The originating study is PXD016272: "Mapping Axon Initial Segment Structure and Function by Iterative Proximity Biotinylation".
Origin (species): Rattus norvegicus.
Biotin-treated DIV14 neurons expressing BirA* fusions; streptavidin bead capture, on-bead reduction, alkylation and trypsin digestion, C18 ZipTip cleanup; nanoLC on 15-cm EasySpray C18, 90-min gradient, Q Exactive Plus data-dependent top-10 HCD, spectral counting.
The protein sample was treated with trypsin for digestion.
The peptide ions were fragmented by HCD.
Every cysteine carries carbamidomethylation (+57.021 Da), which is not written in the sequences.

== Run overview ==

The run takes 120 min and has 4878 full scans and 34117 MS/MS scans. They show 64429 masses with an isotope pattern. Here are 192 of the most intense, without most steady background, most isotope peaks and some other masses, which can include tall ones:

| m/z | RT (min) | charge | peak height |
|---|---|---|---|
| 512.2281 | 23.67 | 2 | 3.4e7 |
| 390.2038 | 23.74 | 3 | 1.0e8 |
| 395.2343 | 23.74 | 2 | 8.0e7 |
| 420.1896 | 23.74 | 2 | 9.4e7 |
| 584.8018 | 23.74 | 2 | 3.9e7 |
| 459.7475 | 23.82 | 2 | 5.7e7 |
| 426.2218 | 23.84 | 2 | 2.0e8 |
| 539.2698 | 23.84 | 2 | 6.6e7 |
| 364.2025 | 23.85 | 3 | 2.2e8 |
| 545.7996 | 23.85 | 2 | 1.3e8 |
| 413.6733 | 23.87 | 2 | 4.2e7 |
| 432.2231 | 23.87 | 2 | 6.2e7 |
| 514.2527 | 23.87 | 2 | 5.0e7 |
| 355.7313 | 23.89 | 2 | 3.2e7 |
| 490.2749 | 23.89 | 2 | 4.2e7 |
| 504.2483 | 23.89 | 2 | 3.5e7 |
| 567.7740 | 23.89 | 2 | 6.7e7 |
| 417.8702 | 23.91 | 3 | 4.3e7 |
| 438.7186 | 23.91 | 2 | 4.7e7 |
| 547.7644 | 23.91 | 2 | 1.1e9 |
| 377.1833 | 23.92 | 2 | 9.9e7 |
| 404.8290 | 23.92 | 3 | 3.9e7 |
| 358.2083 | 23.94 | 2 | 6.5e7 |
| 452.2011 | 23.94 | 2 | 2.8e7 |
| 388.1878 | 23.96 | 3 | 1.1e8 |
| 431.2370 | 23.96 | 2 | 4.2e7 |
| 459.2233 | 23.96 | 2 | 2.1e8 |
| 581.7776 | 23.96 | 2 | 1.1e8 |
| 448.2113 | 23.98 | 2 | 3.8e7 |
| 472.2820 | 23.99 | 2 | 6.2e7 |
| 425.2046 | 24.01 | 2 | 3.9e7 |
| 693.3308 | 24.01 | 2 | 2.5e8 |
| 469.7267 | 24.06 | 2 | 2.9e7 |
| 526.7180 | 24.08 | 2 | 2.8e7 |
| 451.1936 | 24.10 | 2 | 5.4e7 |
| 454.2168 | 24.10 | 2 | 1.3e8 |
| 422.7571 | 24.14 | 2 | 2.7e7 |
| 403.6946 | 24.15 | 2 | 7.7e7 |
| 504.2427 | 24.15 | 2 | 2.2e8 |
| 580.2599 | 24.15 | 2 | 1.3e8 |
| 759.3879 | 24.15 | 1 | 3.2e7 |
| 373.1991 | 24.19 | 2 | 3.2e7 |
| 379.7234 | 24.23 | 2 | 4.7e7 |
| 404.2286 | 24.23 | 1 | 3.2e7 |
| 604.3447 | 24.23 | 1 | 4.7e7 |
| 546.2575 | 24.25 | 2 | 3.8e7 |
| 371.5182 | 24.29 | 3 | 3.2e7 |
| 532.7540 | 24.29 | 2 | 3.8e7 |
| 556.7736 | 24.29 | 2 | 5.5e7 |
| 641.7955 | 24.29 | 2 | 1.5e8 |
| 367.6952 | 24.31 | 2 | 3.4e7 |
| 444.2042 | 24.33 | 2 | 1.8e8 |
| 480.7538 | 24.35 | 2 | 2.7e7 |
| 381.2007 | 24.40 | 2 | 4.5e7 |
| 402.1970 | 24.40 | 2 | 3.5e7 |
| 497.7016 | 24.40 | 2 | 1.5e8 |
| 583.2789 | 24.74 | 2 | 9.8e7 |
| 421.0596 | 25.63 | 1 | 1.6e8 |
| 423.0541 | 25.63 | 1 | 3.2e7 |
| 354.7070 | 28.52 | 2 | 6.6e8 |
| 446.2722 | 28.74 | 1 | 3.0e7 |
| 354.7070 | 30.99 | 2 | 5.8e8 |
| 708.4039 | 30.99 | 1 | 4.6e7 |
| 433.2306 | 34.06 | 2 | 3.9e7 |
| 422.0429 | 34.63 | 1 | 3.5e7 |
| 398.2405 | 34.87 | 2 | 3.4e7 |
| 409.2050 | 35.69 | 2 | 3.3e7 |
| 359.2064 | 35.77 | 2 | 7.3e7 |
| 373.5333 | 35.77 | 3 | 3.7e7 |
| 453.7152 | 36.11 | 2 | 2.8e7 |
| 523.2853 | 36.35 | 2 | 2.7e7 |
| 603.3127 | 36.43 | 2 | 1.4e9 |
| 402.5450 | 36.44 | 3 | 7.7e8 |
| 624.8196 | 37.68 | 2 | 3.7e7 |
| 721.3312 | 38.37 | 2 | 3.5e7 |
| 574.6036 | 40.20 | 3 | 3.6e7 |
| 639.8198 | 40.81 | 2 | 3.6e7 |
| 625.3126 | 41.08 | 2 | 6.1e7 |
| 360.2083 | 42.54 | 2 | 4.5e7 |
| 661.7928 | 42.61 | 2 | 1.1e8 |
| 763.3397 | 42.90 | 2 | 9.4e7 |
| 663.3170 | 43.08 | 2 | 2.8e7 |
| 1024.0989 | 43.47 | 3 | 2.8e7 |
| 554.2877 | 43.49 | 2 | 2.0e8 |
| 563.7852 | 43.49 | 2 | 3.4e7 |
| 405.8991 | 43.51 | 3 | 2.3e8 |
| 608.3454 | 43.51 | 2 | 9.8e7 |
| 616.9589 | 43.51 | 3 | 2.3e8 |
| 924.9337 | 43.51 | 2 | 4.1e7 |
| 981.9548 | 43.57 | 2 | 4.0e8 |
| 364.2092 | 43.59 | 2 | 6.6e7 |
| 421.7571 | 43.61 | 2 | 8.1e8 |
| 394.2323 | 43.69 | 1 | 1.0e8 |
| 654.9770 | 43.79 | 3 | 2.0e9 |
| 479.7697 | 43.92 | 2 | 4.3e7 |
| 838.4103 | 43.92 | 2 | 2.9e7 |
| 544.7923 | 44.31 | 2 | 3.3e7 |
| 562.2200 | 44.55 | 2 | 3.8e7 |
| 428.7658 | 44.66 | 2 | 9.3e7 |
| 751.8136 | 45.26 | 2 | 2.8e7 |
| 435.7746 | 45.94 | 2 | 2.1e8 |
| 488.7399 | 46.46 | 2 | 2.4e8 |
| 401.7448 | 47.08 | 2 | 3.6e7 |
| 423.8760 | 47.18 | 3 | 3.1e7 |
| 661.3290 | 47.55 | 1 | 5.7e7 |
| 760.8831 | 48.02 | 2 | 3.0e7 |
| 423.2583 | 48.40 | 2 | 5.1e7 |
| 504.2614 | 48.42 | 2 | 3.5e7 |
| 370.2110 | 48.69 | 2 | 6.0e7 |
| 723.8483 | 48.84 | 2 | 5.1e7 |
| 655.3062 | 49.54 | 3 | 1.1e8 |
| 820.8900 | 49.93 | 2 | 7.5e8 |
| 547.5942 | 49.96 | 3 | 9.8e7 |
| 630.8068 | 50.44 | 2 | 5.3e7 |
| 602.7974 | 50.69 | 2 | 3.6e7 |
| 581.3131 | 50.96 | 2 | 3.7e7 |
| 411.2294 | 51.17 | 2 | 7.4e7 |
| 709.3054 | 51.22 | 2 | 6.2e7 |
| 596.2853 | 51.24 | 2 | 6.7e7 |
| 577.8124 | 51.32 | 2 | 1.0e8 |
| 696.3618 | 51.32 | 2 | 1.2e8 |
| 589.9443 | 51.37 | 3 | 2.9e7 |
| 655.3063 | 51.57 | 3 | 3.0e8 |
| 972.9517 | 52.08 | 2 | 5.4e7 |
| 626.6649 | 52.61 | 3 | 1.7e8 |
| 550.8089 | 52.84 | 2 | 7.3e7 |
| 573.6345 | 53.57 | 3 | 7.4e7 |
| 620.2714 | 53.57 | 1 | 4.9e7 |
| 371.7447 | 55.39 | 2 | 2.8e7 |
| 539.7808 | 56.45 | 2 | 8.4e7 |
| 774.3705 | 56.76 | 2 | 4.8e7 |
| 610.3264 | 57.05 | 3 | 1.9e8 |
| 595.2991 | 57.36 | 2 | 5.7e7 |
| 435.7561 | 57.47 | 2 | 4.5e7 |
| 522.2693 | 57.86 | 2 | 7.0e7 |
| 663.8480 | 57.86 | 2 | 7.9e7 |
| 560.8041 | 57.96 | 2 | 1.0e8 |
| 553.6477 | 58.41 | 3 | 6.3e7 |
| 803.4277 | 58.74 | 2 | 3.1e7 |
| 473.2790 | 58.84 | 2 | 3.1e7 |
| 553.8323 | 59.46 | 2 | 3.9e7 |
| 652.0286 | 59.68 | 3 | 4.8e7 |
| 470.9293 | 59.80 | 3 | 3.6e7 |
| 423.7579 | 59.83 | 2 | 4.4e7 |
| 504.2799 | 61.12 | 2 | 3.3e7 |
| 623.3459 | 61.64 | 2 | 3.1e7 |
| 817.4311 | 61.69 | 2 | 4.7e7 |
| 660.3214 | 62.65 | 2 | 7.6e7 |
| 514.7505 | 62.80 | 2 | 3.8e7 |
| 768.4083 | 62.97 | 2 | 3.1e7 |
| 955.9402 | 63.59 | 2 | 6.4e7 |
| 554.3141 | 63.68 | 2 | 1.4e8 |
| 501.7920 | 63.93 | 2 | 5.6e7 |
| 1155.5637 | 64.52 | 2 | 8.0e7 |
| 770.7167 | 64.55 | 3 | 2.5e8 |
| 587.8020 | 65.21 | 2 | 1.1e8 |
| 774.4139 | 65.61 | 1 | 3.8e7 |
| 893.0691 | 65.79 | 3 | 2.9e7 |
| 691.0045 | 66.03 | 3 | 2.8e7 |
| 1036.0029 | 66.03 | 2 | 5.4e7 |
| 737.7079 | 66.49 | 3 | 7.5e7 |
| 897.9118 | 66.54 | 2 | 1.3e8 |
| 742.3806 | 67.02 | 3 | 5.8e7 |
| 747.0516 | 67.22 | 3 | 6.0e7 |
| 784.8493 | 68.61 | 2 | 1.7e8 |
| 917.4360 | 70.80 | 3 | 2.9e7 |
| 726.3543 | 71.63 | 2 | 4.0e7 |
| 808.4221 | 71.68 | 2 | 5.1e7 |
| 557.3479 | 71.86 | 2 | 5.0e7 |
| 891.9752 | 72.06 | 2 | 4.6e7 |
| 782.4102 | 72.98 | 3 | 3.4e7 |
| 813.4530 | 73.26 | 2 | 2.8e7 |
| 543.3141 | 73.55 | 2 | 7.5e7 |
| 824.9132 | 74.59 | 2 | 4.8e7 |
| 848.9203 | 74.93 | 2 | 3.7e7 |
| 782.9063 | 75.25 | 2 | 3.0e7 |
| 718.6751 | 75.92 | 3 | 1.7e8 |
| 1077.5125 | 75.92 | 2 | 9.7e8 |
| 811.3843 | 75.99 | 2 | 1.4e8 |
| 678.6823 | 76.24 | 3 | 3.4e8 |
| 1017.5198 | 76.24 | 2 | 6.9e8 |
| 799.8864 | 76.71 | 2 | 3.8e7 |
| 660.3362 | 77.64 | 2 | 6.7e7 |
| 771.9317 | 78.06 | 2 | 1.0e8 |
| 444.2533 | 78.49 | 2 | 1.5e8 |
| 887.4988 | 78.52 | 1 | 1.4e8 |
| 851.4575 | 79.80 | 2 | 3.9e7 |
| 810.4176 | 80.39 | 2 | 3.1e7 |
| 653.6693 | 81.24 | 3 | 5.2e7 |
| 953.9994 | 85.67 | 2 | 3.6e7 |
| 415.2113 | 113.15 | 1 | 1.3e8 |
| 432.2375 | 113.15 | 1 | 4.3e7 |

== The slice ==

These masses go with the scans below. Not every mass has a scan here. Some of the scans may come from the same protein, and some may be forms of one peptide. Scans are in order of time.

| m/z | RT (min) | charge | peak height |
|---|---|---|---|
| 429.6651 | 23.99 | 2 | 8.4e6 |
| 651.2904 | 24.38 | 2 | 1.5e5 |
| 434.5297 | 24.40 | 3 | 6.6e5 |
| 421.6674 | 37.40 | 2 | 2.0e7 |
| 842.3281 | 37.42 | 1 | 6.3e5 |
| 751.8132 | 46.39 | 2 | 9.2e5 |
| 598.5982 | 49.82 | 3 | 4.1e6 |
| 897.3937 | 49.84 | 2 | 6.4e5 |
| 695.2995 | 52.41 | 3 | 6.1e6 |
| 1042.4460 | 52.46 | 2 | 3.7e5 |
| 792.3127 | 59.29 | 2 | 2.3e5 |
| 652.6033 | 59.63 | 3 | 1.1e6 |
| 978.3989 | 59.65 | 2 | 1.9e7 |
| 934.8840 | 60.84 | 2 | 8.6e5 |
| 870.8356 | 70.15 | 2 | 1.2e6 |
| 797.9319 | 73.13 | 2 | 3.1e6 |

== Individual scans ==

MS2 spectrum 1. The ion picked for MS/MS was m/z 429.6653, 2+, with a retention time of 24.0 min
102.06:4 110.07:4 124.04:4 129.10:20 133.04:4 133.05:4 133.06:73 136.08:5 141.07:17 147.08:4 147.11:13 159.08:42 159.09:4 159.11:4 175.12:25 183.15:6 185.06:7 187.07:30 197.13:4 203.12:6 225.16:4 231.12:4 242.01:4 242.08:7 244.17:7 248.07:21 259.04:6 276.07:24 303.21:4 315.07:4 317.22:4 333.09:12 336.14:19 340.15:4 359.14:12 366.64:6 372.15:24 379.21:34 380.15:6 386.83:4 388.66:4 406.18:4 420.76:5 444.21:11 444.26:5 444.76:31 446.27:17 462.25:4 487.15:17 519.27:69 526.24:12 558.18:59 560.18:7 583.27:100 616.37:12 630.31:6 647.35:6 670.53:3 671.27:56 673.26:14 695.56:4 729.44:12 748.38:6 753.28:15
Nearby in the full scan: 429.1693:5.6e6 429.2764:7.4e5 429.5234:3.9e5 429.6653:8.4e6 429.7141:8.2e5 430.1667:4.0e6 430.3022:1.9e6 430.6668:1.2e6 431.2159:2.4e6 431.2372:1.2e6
What it could be:
  DCGM[Oxidation]GFR - 0.99
Fragment ions: imm(C(cam)) at 133.04, y1 at 175.12, a2 at 248.07, b2 at 276.07, b3-H2O at 315.07, b3 at 333.09, y6-CH4SO++ at 340.15, y6++ at 372.15, y3 at 379.21, y5-CH4SO at 519.27, y4 at 526.24, y5 at 583.27

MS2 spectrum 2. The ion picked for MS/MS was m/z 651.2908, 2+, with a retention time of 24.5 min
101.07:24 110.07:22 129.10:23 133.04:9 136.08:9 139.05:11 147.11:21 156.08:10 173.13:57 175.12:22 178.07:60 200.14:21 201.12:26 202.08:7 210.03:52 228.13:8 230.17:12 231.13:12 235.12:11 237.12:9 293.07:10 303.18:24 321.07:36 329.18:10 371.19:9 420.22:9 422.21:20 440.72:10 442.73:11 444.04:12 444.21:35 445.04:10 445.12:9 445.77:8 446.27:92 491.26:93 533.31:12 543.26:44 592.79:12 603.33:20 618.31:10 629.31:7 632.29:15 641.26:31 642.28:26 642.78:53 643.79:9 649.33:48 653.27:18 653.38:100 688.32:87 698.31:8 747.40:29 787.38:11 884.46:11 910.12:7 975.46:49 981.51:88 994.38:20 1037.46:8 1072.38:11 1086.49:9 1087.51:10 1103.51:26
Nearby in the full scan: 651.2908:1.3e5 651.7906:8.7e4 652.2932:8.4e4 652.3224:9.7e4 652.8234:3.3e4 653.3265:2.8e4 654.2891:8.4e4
What it could be:
  CCPHDVLSGTR - 0.99
Fragment ions: imm(H) at 110.07, a1 at 133.04, y1 at 175.12, b2 at 321.07, y4 at 420.22, y8++ at 442.73, y9++ at 491.26, y5 at 533.31, p-NH3++ at 642.78, internal PHDVLS at 649.33, y7 at 747.40, y8 at 884.46, y9 at 981.51

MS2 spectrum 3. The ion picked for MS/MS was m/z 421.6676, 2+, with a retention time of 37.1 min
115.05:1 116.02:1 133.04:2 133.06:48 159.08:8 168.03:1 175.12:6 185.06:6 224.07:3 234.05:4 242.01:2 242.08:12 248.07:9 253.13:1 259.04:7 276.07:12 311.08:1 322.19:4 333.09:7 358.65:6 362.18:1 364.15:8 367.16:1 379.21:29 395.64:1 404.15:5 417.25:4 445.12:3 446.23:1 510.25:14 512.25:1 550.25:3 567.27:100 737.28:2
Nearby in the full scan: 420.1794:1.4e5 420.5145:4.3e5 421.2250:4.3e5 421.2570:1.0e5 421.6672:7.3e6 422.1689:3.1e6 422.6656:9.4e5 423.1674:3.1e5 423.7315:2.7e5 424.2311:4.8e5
Compared with scan 1, this peptide measures about 16.00 Da lighter. Recurring here: that scan's b2, b3, y1 and y3. Moved by the same mass, divided by the ion's charge: that scan's y4 to 510.25, y5 to 567.27, y6++ to 364.15.
What it could be:
  DCGMGFR - 0.99
Fragment ions: imm(C(cam)) at 133.04, y1 at 175.12, a2 at 248.07, b2 at 276.07, y2 at 322.19, b3 at 333.09, y3-NH3 at 362.18, y6++ at 364.15, y3 at 379.21, y4 at 510.25, y5-NH3 at 550.25, y5 at 567.27

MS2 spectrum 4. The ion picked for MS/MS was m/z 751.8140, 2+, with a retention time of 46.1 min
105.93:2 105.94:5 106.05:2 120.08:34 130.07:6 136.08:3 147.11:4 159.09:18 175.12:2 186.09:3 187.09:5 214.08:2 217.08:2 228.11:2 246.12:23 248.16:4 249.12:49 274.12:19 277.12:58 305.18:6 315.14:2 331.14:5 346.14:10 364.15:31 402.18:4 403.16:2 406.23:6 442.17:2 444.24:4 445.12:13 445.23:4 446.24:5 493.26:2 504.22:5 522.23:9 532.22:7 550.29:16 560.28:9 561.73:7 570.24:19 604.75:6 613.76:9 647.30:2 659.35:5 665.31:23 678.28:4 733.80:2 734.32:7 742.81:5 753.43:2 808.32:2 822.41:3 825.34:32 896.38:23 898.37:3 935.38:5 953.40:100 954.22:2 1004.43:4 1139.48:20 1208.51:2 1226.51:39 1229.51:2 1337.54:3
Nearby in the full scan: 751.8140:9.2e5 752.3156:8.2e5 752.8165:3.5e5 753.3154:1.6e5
What it could be:
  FESWGACDGSTGTK - 0.99
Fragment ions: imm(F) at 120.08, y1 at 147.11, imm(W) at 159.09, internal ES at 217.08, internal SW-CO at 246.12, y2 at 248.16, a2 at 249.12, internal SW at 274.12, b2 at 277.12, y3 at 305.18, internal WGA at 315.14, internal SWG at 331.14, b3-H2O at 346.14, b3 at 364.15, internal SWGA at 402.18, internal ESW at 403.16, y4 at 406.23, y5 at 493.26, b4-H2O at 532.22, y6 at 550.29, y11-NH3++ at 561.73, y11++ at 570.24, y12-H2O++ at 604.75, y12++ at 613.76, y7-H2O at 647.30, y7 at 665.31, b6 at 678.28, p-H2O++ at 742.81, y8-NH3 at 808.32, y8 at 825.34, y9 at 896.38, y10-H2O at 935.38, y10 at 953.40, y11 at 1139.48, y12-H2O at 1208.51, y12 at 1226.51, y13-H2O at 1337.54

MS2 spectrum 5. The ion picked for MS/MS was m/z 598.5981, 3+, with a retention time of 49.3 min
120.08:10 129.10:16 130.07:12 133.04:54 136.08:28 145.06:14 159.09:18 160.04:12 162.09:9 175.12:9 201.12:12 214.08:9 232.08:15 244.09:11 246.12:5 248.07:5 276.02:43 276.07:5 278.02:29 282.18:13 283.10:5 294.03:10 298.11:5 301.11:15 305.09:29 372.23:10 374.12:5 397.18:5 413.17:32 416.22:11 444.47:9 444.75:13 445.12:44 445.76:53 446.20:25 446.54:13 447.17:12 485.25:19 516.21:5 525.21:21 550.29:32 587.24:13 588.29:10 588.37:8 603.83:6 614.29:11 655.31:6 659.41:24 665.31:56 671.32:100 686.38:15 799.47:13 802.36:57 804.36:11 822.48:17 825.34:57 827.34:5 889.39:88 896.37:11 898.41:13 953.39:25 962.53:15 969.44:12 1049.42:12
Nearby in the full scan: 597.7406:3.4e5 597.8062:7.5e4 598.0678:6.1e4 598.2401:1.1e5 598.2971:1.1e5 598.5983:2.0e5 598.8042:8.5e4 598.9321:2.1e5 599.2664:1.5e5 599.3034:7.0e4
Against scan 4, this peptide measures about 291.16 Da heavier. The peaks in common include that scan's y6, y7, y8, y9 and y10. Shifted by that mass: that scan's b3 to 655.31 (b5 here), b6 to 969.44 (b8 here).
What it could be:
  YKFESWGACDGSTGTK - 0.90
Fragment ions: imm(F) at 120.08, y1-H2O at 129.10, imm(C(cam)) at 133.04, imm(Y) at 136.08, imm(W) at 159.09, y8++ at 413.17, y6 at 550.29, b5 at 655.31, y7 at 665.31, y8 at 825.34, y9 at 896.37, b7 at 898.41, y10 at 953.39, b8 at 969.44

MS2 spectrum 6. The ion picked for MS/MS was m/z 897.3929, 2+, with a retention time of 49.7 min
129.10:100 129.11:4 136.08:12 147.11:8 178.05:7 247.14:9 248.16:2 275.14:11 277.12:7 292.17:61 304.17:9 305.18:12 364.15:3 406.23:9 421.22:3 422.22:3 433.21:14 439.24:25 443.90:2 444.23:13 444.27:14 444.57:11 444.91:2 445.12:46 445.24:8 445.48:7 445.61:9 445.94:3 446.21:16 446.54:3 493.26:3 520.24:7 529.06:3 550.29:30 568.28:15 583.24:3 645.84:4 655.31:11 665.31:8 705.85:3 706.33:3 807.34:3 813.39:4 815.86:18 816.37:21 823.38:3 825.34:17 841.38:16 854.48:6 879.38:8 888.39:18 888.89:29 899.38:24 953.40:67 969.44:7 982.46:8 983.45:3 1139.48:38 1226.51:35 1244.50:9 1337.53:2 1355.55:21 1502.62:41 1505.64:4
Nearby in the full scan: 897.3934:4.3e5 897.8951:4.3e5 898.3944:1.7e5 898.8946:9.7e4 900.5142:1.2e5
The same neutral mass as scan 5, in a different charge state and at about the same time. Shared peaks include scan 5's b5, b8, y6, y7, y8 and y10.
What it could be:
  YKFESWGACDGSTGTK - 0.99
Fragment ions: y1-H2O at 129.10, imm(Y) at 136.08, y1 at 147.11, y2 at 248.16, b2-NH3 at 275.14, internal FE at 277.12, b2 at 292.17, y3 at 305.18, internal FES at 364.15, y4 at 406.23, b3-H2O at 421.22, b3 at 439.24, y5 at 493.26, y6 at 550.29, b4 at 568.28, b5 at 655.31, y7 at 665.31, y8-H2O at 807.34, a6 at 813.39, y15++ at 815.86, y15++ iso1 at 816.37, b6-H2O at 823.38, y8 at 825.34, b6 at 841.38, p-H2O++ at 888.39, p-NH3++ at 888.89, y10 at 953.40, b8 at 969.44, y11 at 1139.48, y12 at 1226.51, b10 at 1244.50, y13 at 1355.55, y14 at 1502.62

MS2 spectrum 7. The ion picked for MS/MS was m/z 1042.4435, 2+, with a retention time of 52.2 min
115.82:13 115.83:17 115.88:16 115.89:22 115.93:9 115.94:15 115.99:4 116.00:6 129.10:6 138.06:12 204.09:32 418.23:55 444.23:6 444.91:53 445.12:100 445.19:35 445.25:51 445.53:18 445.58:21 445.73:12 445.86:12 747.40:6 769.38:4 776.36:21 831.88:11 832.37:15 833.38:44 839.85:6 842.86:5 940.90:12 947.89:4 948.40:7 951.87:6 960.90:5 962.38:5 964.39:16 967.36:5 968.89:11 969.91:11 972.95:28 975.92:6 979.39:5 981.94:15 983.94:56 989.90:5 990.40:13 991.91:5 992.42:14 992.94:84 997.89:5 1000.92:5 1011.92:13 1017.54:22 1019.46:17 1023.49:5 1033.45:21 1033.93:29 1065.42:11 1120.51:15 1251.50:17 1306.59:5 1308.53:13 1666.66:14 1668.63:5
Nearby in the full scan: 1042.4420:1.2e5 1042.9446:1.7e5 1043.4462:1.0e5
What it could be:
  KGSECSEWTWGPCTPSSK - 0.90
Fragment ions: y1-H2O at 129.10, y4 at 418.23, y7 at 776.36, y8 at 833.38, b8 at 964.39, y9 at 1019.46, p-H2O++ at 1033.45, p-NH3++ at 1033.93, b9 at 1065.42, y10 at 1120.51, b10 at 1251.50, y11 at 1306.59, b11 at 1308.53, b14 at 1666.66

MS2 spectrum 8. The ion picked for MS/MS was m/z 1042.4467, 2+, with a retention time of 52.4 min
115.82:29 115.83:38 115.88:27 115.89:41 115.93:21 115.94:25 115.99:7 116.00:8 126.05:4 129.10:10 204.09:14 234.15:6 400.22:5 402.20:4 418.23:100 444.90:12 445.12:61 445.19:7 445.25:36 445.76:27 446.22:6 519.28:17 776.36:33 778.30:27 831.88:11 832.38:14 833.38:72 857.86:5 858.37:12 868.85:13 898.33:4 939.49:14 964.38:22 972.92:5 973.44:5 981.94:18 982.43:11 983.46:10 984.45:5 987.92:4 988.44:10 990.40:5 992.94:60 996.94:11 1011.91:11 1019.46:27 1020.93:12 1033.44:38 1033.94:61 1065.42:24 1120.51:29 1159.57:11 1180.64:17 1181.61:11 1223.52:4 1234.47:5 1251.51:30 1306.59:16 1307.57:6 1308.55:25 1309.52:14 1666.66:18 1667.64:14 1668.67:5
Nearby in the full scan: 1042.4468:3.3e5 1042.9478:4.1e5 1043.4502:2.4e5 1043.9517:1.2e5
Same precursor as scan 7 and at about the same time. Shared peaks include scan 7's b10, b14, y4, y7, y8, y9, y10 and y11.
What it could be:
  KGSECSEWTWGPCTPSSK - 0.99
Fragment ions: y1-H2O at 129.10, y2 at 234.15, y4-H2O at 400.22, b4 at 402.20, y4 at 418.23, y5 at 519.28, y7 at 776.36, b7 at 778.30, y8 at 833.38, b8 at 964.38, y9 at 1019.46, p-H2O++ at 1033.44, p-NH3++ at 1033.94, b9 at 1065.42, y10 at 1120.51, a10 at 1223.52, b10-NH3 at 1234.47, b10 at 1251.51, y11 at 1306.59, b14 at 1666.66

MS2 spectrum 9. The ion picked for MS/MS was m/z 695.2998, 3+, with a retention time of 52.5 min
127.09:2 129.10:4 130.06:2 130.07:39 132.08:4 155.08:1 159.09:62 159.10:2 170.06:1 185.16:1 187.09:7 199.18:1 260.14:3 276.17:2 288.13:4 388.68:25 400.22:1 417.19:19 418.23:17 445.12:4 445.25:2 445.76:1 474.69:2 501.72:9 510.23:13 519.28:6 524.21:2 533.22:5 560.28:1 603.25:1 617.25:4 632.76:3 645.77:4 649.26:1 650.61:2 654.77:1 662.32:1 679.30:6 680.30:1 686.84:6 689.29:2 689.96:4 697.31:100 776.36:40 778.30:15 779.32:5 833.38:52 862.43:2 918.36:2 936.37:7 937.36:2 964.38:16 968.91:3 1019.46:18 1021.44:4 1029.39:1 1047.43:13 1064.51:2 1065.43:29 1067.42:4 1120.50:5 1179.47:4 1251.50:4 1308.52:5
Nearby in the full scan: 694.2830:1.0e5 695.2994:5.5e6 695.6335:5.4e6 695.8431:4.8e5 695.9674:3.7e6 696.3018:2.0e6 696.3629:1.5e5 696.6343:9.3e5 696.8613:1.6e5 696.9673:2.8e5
Same neutral mass as scan 8, in a different charge state and at about the same time. The peaks in common include that scan's b9, b10, y4, y5, y7, y8, y9 and y10.
What it could be:
  KGSECSEWTWGPCTPSSK - 0.99
Fragment ions: internal GP-CO at 127.09, y1-H2O at 129.10, internal GP at 155.08, imm(W) at 159.09, y5++ at 260.14, internal WT at 288.13, y7++ at 388.68, y4-H2O at 400.22, y8++ at 417.19, y4 at 418.23, y9-NH3++ at 501.72, y9++ at 510.23, y5 at 519.28, b9-H2O++ at 524.21, b9++ at 533.22, b10-H2O++ at 617.25, b11-H2O++ at 645.77, b6 at 649.26, b11++ at 654.77, y6 at 679.30, p-H2O+++ at 689.29, y7 at 776.36, b7 at 778.30, y8 at 833.38, b8 at 964.38, y9 at 1019.46, b9-H2O at 1047.43, b9 at 1065.43, y10 at 1120.50, b10 at 1251.50, b11 at 1308.52

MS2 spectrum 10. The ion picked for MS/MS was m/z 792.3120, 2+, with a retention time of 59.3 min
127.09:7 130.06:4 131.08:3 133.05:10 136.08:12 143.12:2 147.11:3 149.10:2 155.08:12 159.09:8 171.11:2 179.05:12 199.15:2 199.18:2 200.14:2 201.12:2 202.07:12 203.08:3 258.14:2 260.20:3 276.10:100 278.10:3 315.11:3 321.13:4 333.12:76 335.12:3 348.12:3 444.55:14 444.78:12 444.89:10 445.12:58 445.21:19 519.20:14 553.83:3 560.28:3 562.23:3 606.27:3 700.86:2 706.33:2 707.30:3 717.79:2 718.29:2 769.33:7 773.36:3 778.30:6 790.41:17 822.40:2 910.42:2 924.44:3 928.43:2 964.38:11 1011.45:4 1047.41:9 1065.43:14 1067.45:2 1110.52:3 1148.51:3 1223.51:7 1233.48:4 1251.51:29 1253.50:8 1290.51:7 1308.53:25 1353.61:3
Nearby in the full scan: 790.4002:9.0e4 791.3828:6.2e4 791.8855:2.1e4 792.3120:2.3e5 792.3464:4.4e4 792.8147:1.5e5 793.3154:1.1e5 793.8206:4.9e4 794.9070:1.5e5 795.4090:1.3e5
Against scan 7, this peptide measures about 500.26 Da lighter. Recurring here: scan 7's b8, b9, b10 and b11. Moved by the same mass: scan 7's y7 to 276.10 (y2 here), y8 to 333.12 (y3 here), y9 to 519.20 (y4 here).
What it could be:
  KGSECSEWTWGPC - 0.90
Fragment ions: internal GP-CO at 127.09, internal GP at 155.08, imm(W) at 159.09, y1 at 179.05, y2 at 276.10, y3-H2O at 315.11, y3 at 333.12, y4 at 519.20, b5 at 562.23, b7 at 778.30, b8 at 964.38, b9-H2O at 1047.41, b9 at 1065.43, a10 at 1223.51, b10 at 1251.51, b11-H2O at 1290.51, b11 at 1308.53

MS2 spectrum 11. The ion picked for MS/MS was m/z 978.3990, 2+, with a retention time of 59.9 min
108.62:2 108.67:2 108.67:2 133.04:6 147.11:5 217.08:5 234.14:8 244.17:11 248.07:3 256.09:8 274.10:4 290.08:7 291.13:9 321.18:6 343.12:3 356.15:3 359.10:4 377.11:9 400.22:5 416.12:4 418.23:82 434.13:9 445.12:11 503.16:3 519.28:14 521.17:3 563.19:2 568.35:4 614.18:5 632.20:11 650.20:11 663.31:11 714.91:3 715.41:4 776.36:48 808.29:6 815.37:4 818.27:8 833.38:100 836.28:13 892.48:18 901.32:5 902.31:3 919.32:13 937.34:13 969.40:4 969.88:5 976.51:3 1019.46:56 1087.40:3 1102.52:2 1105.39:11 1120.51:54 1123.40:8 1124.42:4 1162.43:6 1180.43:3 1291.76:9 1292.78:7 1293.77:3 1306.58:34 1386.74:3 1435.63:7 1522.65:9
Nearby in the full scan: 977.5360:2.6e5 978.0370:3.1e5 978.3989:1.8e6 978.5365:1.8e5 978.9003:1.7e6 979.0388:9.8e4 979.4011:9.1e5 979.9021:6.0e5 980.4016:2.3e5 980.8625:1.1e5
Against scan 7, this peptide measures about 128.09 Da lighter. The peaks in common include scan 7's y4, y7, y8, y9, y10 and y11. Shifted by that mass: that scan's b8 to 836.28 (b7 here), b9 to 937.34 (b8 here), b10 to 1123.40 (b9 here), b11 to 1180.43 (b10 here).
What it could be:
  GSECSEWTWGPCTPSSK - 0.99
Fragment ions: imm(C(cam)) at 133.04, y1 at 147.11, internal SE at 217.08, y2 at 234.14, internal CS at 248.07, b3-H2O at 256.09, b3 at 274.10, internal EC at 290.08, y3 at 321.18, internal SEC-H2O at 359.10, internal SEC at 377.11, y4-H2O at 400.22, b4-H2O at 416.12, y4 at 418.23, b4 at 434.13, b5-H2O at 503.16, y5 at 519.28, b5 at 521.17, internal CSEW at 563.19, b6-H2O at 632.20, b6 at 650.20, y7 at 776.36, a7 at 808.29, y8-H2O at 815.37, b7-H2O at 818.27, y8 at 833.38, b7 at 836.28, b8-H2O at 919.32, b8 at 937.34, p-H2O++ at 969.40, p-NH3++ at 969.88, y9 at 1019.46, b9-H2O at 1105.39, y10 at 1120.51, b9 at 1123.40, b10-H2O at 1162.43, b10 at 1180.43, y11 at 1306.58, y12 at 1435.63, y13 at 1522.65

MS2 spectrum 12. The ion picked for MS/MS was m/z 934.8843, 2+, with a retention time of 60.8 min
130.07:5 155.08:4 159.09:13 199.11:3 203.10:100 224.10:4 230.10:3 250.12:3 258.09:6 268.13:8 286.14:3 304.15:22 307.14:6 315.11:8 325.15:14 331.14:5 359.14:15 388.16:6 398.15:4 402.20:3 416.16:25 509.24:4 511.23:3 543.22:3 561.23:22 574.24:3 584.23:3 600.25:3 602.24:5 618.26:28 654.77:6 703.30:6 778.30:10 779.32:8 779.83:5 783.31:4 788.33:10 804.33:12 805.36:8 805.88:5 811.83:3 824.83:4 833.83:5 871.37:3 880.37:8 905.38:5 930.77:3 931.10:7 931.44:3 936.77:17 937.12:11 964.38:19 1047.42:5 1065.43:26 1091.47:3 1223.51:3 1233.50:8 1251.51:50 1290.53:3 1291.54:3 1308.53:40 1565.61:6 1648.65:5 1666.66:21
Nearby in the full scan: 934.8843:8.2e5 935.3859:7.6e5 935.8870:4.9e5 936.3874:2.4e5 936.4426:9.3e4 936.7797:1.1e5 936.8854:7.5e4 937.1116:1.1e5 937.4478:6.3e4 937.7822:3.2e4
Against scan 7, the neutral mass is about 215.12 Da lighter. The peaks in common include that scan's b8, b9, b10, b11 and b14. Moved by the same mass: scan 7's y7 to 561.23 (y5 here), y8 to 618.26 (y6 here), y9 to 804.33 (y7 here), y10 to 905.38 (y8 here), y11 to 1091.47 (y9 here).
What it could be:
  KGSECSEWTWGPCTPS - 0.99
Fragment ions: internal GP at 155.08, imm(W) at 159.09, internal TP at 199.11, y2 at 203.10, internal PC-CO at 230.10, internal PC at 258.09, y3-H2O at 286.14, y3 at 304.15, internal GPC at 315.11, internal PCT at 359.14, b4 at 402.20, internal GPCT at 416.16, y5-H2O at 543.22, y5 at 561.23, y6-H2O at 600.25, y6 at 618.26, b11++ at 654.77, b12++ at 703.30, b7 at 778.30, b13++ at 783.31, y7 at 804.33, b14-H2O++ at 824.83, b14++ at 833.83, y8 at 905.38, b8 at 964.38, b9-H2O at 1047.42, b9 at 1065.43, y9 at 1091.47, a10 at 1223.51, b10-H2O at 1233.50, b10 at 1251.51, b11-H2O at 1290.53, b11-H2O iso1 at 1291.54, b11 at 1308.53, b13 at 1565.61, b14-H2O at 1648.65, b14 at 1666.66

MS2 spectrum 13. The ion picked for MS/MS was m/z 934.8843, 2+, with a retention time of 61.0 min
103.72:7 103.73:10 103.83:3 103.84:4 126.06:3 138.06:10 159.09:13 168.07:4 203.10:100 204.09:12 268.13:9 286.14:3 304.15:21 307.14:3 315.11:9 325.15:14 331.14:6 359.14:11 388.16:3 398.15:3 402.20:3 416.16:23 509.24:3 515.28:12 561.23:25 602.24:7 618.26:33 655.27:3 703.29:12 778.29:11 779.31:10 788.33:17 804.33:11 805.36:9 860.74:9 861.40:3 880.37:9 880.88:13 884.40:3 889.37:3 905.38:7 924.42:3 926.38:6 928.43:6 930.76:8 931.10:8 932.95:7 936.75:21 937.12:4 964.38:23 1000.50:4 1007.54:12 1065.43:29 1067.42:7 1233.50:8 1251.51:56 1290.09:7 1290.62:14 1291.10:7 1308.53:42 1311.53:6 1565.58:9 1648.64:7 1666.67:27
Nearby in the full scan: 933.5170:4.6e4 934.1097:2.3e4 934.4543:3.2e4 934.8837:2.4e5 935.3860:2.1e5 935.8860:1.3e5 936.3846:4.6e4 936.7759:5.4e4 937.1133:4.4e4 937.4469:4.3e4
The same precursor as scan 12 and at about the same time. Shared peaks include scan 12's b12++, b14, y2, y3, y5, y6, y7 and y8.
What it could be:
  KGSECSEWTWGPCTPS - 0.99
Fragment ions: imm(W) at 159.09, y2 at 203.10, y3-H2O at 286.14, y3 at 304.15, internal GPC at 315.11, internal PCT at 359.14, b4 at 402.20, internal GPCT at 416.16, y5 at 561.23, y6 at 618.26, b12++ at 703.29, b7 at 778.29, y7 at 804.33, y8 at 905.38, p-NH3++ at 926.38, b8 at 964.38, b9 at 1065.43, b10-H2O at 1233.50, b10 at 1251.51, b11 at 1308.53, b14-H2O at 1648.64, b14 at 1666.67

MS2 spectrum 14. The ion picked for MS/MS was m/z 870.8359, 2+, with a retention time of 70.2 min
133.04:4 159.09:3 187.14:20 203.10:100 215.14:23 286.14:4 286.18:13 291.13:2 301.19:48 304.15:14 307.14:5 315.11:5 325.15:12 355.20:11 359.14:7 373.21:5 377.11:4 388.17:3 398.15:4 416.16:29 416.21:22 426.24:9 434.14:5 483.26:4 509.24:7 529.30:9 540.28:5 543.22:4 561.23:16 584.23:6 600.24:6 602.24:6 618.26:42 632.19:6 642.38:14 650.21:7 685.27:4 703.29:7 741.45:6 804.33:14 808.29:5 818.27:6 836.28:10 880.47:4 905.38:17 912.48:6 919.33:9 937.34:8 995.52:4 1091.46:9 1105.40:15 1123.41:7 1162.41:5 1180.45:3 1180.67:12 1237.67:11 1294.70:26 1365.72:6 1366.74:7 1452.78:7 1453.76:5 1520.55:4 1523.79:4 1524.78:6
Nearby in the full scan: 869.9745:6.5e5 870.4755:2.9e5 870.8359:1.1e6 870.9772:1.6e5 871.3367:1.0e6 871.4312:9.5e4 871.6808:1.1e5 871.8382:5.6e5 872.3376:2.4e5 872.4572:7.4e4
Relative to scan 12, the neutral mass is about 128.10 Da lighter. Shared peaks include scan 12's y2, y3, y5, y6, y7, y8 and y9. Moved by the same mass: that scan's b7 to 650.21 (b6 here), b8 to 836.28 (b7 here), b9 to 937.34 (b8 here), b10 to 1123.41 (b9 here), b11 to 1180.45 (b10 here).
What it could be:
  GSECSEWTWGPCTPS - 0.99
Fragment ions: imm(C(cam)) at 133.04, imm(W) at 159.09, y2 at 203.10, y3-H2O at 286.14, y3 at 304.15, internal GPC at 315.11, internal PCT at 359.14, internal SEC at 377.11, internal GPCT at 416.16, b4 at 434.14, y5-H2O at 543.22, y5 at 561.23, y6-H2O at 600.24, y6 at 618.26, b6-H2O at 632.19, b6 at 650.21, y7 at 804.33, b7-H2O at 818.27, b7 at 836.28, y8 at 905.38, b8-H2O at 919.33, b8 at 937.34, y9 at 1091.46, b9-H2O at 1105.40, b9 at 1123.41, b10 at 1180.45, b13-H2O at 1520.55

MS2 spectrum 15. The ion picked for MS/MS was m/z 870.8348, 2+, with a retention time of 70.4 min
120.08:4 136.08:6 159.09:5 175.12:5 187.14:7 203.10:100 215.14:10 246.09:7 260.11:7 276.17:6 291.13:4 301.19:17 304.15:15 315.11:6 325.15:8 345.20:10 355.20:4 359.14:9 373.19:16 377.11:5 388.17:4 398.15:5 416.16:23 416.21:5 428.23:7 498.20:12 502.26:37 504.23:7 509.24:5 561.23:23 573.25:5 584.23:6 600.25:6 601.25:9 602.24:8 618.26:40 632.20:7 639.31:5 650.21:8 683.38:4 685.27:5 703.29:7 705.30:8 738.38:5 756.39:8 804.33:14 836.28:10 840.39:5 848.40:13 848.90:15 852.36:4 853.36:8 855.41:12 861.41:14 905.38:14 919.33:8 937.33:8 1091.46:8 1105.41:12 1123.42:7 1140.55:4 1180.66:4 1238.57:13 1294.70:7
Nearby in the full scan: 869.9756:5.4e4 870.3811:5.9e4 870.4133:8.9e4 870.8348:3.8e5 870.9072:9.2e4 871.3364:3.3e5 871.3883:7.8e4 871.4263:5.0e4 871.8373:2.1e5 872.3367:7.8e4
Same precursor as scan 14 and at about the same time. Shared peaks include scan 14's b9, y2, y3, y5, y6, y7, y8 and y9.
What it could be:
  GSECSEWTWGPCTPS - 0.99
Fragment ions: imm(W) at 159.09, y2 at 203.10, y3 at 304.15, internal GPC at 315.11, internal PCT at 359.14, internal SEC at 377.11, internal GPCT at 416.16, y5 at 561.23, y6-H2O at 600.25, y6 at 618.26, b6-H2O at 632.20, b6 at 650.21, y7 at 804.33, b7 at 836.28, y8 at 905.38, b8-H2O at 919.33, b8 at 937.33, y9 at 1091.46, b9-H2O at 1105.41, b9 at 1123.42

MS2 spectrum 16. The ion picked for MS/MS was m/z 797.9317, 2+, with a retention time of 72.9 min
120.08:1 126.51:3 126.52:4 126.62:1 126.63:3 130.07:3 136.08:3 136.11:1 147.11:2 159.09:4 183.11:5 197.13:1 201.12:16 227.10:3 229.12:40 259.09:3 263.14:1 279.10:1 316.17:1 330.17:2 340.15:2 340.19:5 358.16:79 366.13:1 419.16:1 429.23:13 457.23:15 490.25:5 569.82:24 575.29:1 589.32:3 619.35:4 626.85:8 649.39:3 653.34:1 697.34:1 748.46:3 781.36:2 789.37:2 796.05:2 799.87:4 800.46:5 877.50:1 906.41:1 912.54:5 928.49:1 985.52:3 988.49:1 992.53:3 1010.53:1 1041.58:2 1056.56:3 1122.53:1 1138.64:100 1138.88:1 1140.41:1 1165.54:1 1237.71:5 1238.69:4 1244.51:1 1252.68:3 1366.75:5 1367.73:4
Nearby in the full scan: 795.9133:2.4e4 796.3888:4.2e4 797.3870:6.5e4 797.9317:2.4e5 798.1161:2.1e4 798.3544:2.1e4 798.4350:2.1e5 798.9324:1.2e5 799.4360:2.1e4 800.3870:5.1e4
What it could be:
  VEEVPELPLVVEDK - 0.99
Fragment ions: y1 at 147.11, internal VP at 197.13, a2 at 201.12, internal PE at 227.10, b2 at 229.12, internal EE at 259.09, a3 at 330.17, b3-H2O at 340.15, internal PEL at 340.19, b3 at 358.16, a4 at 429.23, b4 at 457.23, y4 at 490.25, y10++ at 569.82, y5 at 589.32, y11++ at 619.35, internal PELPLV at 649.39, y8 at 912.54, y9 at 1041.58, y10 at 1138.64, y11 at 1237.71, y12 at 1366.75

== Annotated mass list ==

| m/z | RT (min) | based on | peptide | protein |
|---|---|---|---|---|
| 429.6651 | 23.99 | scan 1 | DCGM[Oxidation]GFR | Mdk |
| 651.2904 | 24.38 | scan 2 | CCPHDVLSGTR | Luc7l2 |
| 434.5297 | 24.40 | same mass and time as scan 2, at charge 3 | CCPHDVLSGTR | Luc7l2 |
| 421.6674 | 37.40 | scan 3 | DCGMGFR | Mdk |
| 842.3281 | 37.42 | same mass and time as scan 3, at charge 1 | DCGMGFR | Mdk |
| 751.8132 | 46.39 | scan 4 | FESWGACDGSTGTK | Mdk |
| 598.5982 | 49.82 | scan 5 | YKFESWGACDGSTGTK | Mdk |
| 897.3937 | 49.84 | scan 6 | YKFESWGACDGSTGTK | Mdk |
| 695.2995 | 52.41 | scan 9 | KGSECSEWTWGPCTPSSK | Mdk |
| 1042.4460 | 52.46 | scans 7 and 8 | KGSECSEWTWGPCTPSSK | Mdk |
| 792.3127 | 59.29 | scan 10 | KGSECSEWTWGPC | Mdk |
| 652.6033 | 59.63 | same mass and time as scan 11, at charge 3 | GSECSEWTWGPCTPSSK | Mdk |
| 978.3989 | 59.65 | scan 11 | GSECSEWTWGPCTPSSK | Mdk |
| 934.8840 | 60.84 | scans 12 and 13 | KGSECSEWTWGPCTPS | Mdk |
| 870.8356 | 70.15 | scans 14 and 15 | GSECSEWTWGPCTPS | Mdk |
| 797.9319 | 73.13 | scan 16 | VEEVPELPLVVEDK | Rpl4 |

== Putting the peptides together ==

- Scans 1, 3, 4, 5, 6, 7, 8, 9, 10, 11, 12, 13, 14 and 15: 8 peptides of Midkine (Mdk, Q9R1S9). These scans cover residues 30-54 and 83-98 of its 140 residues.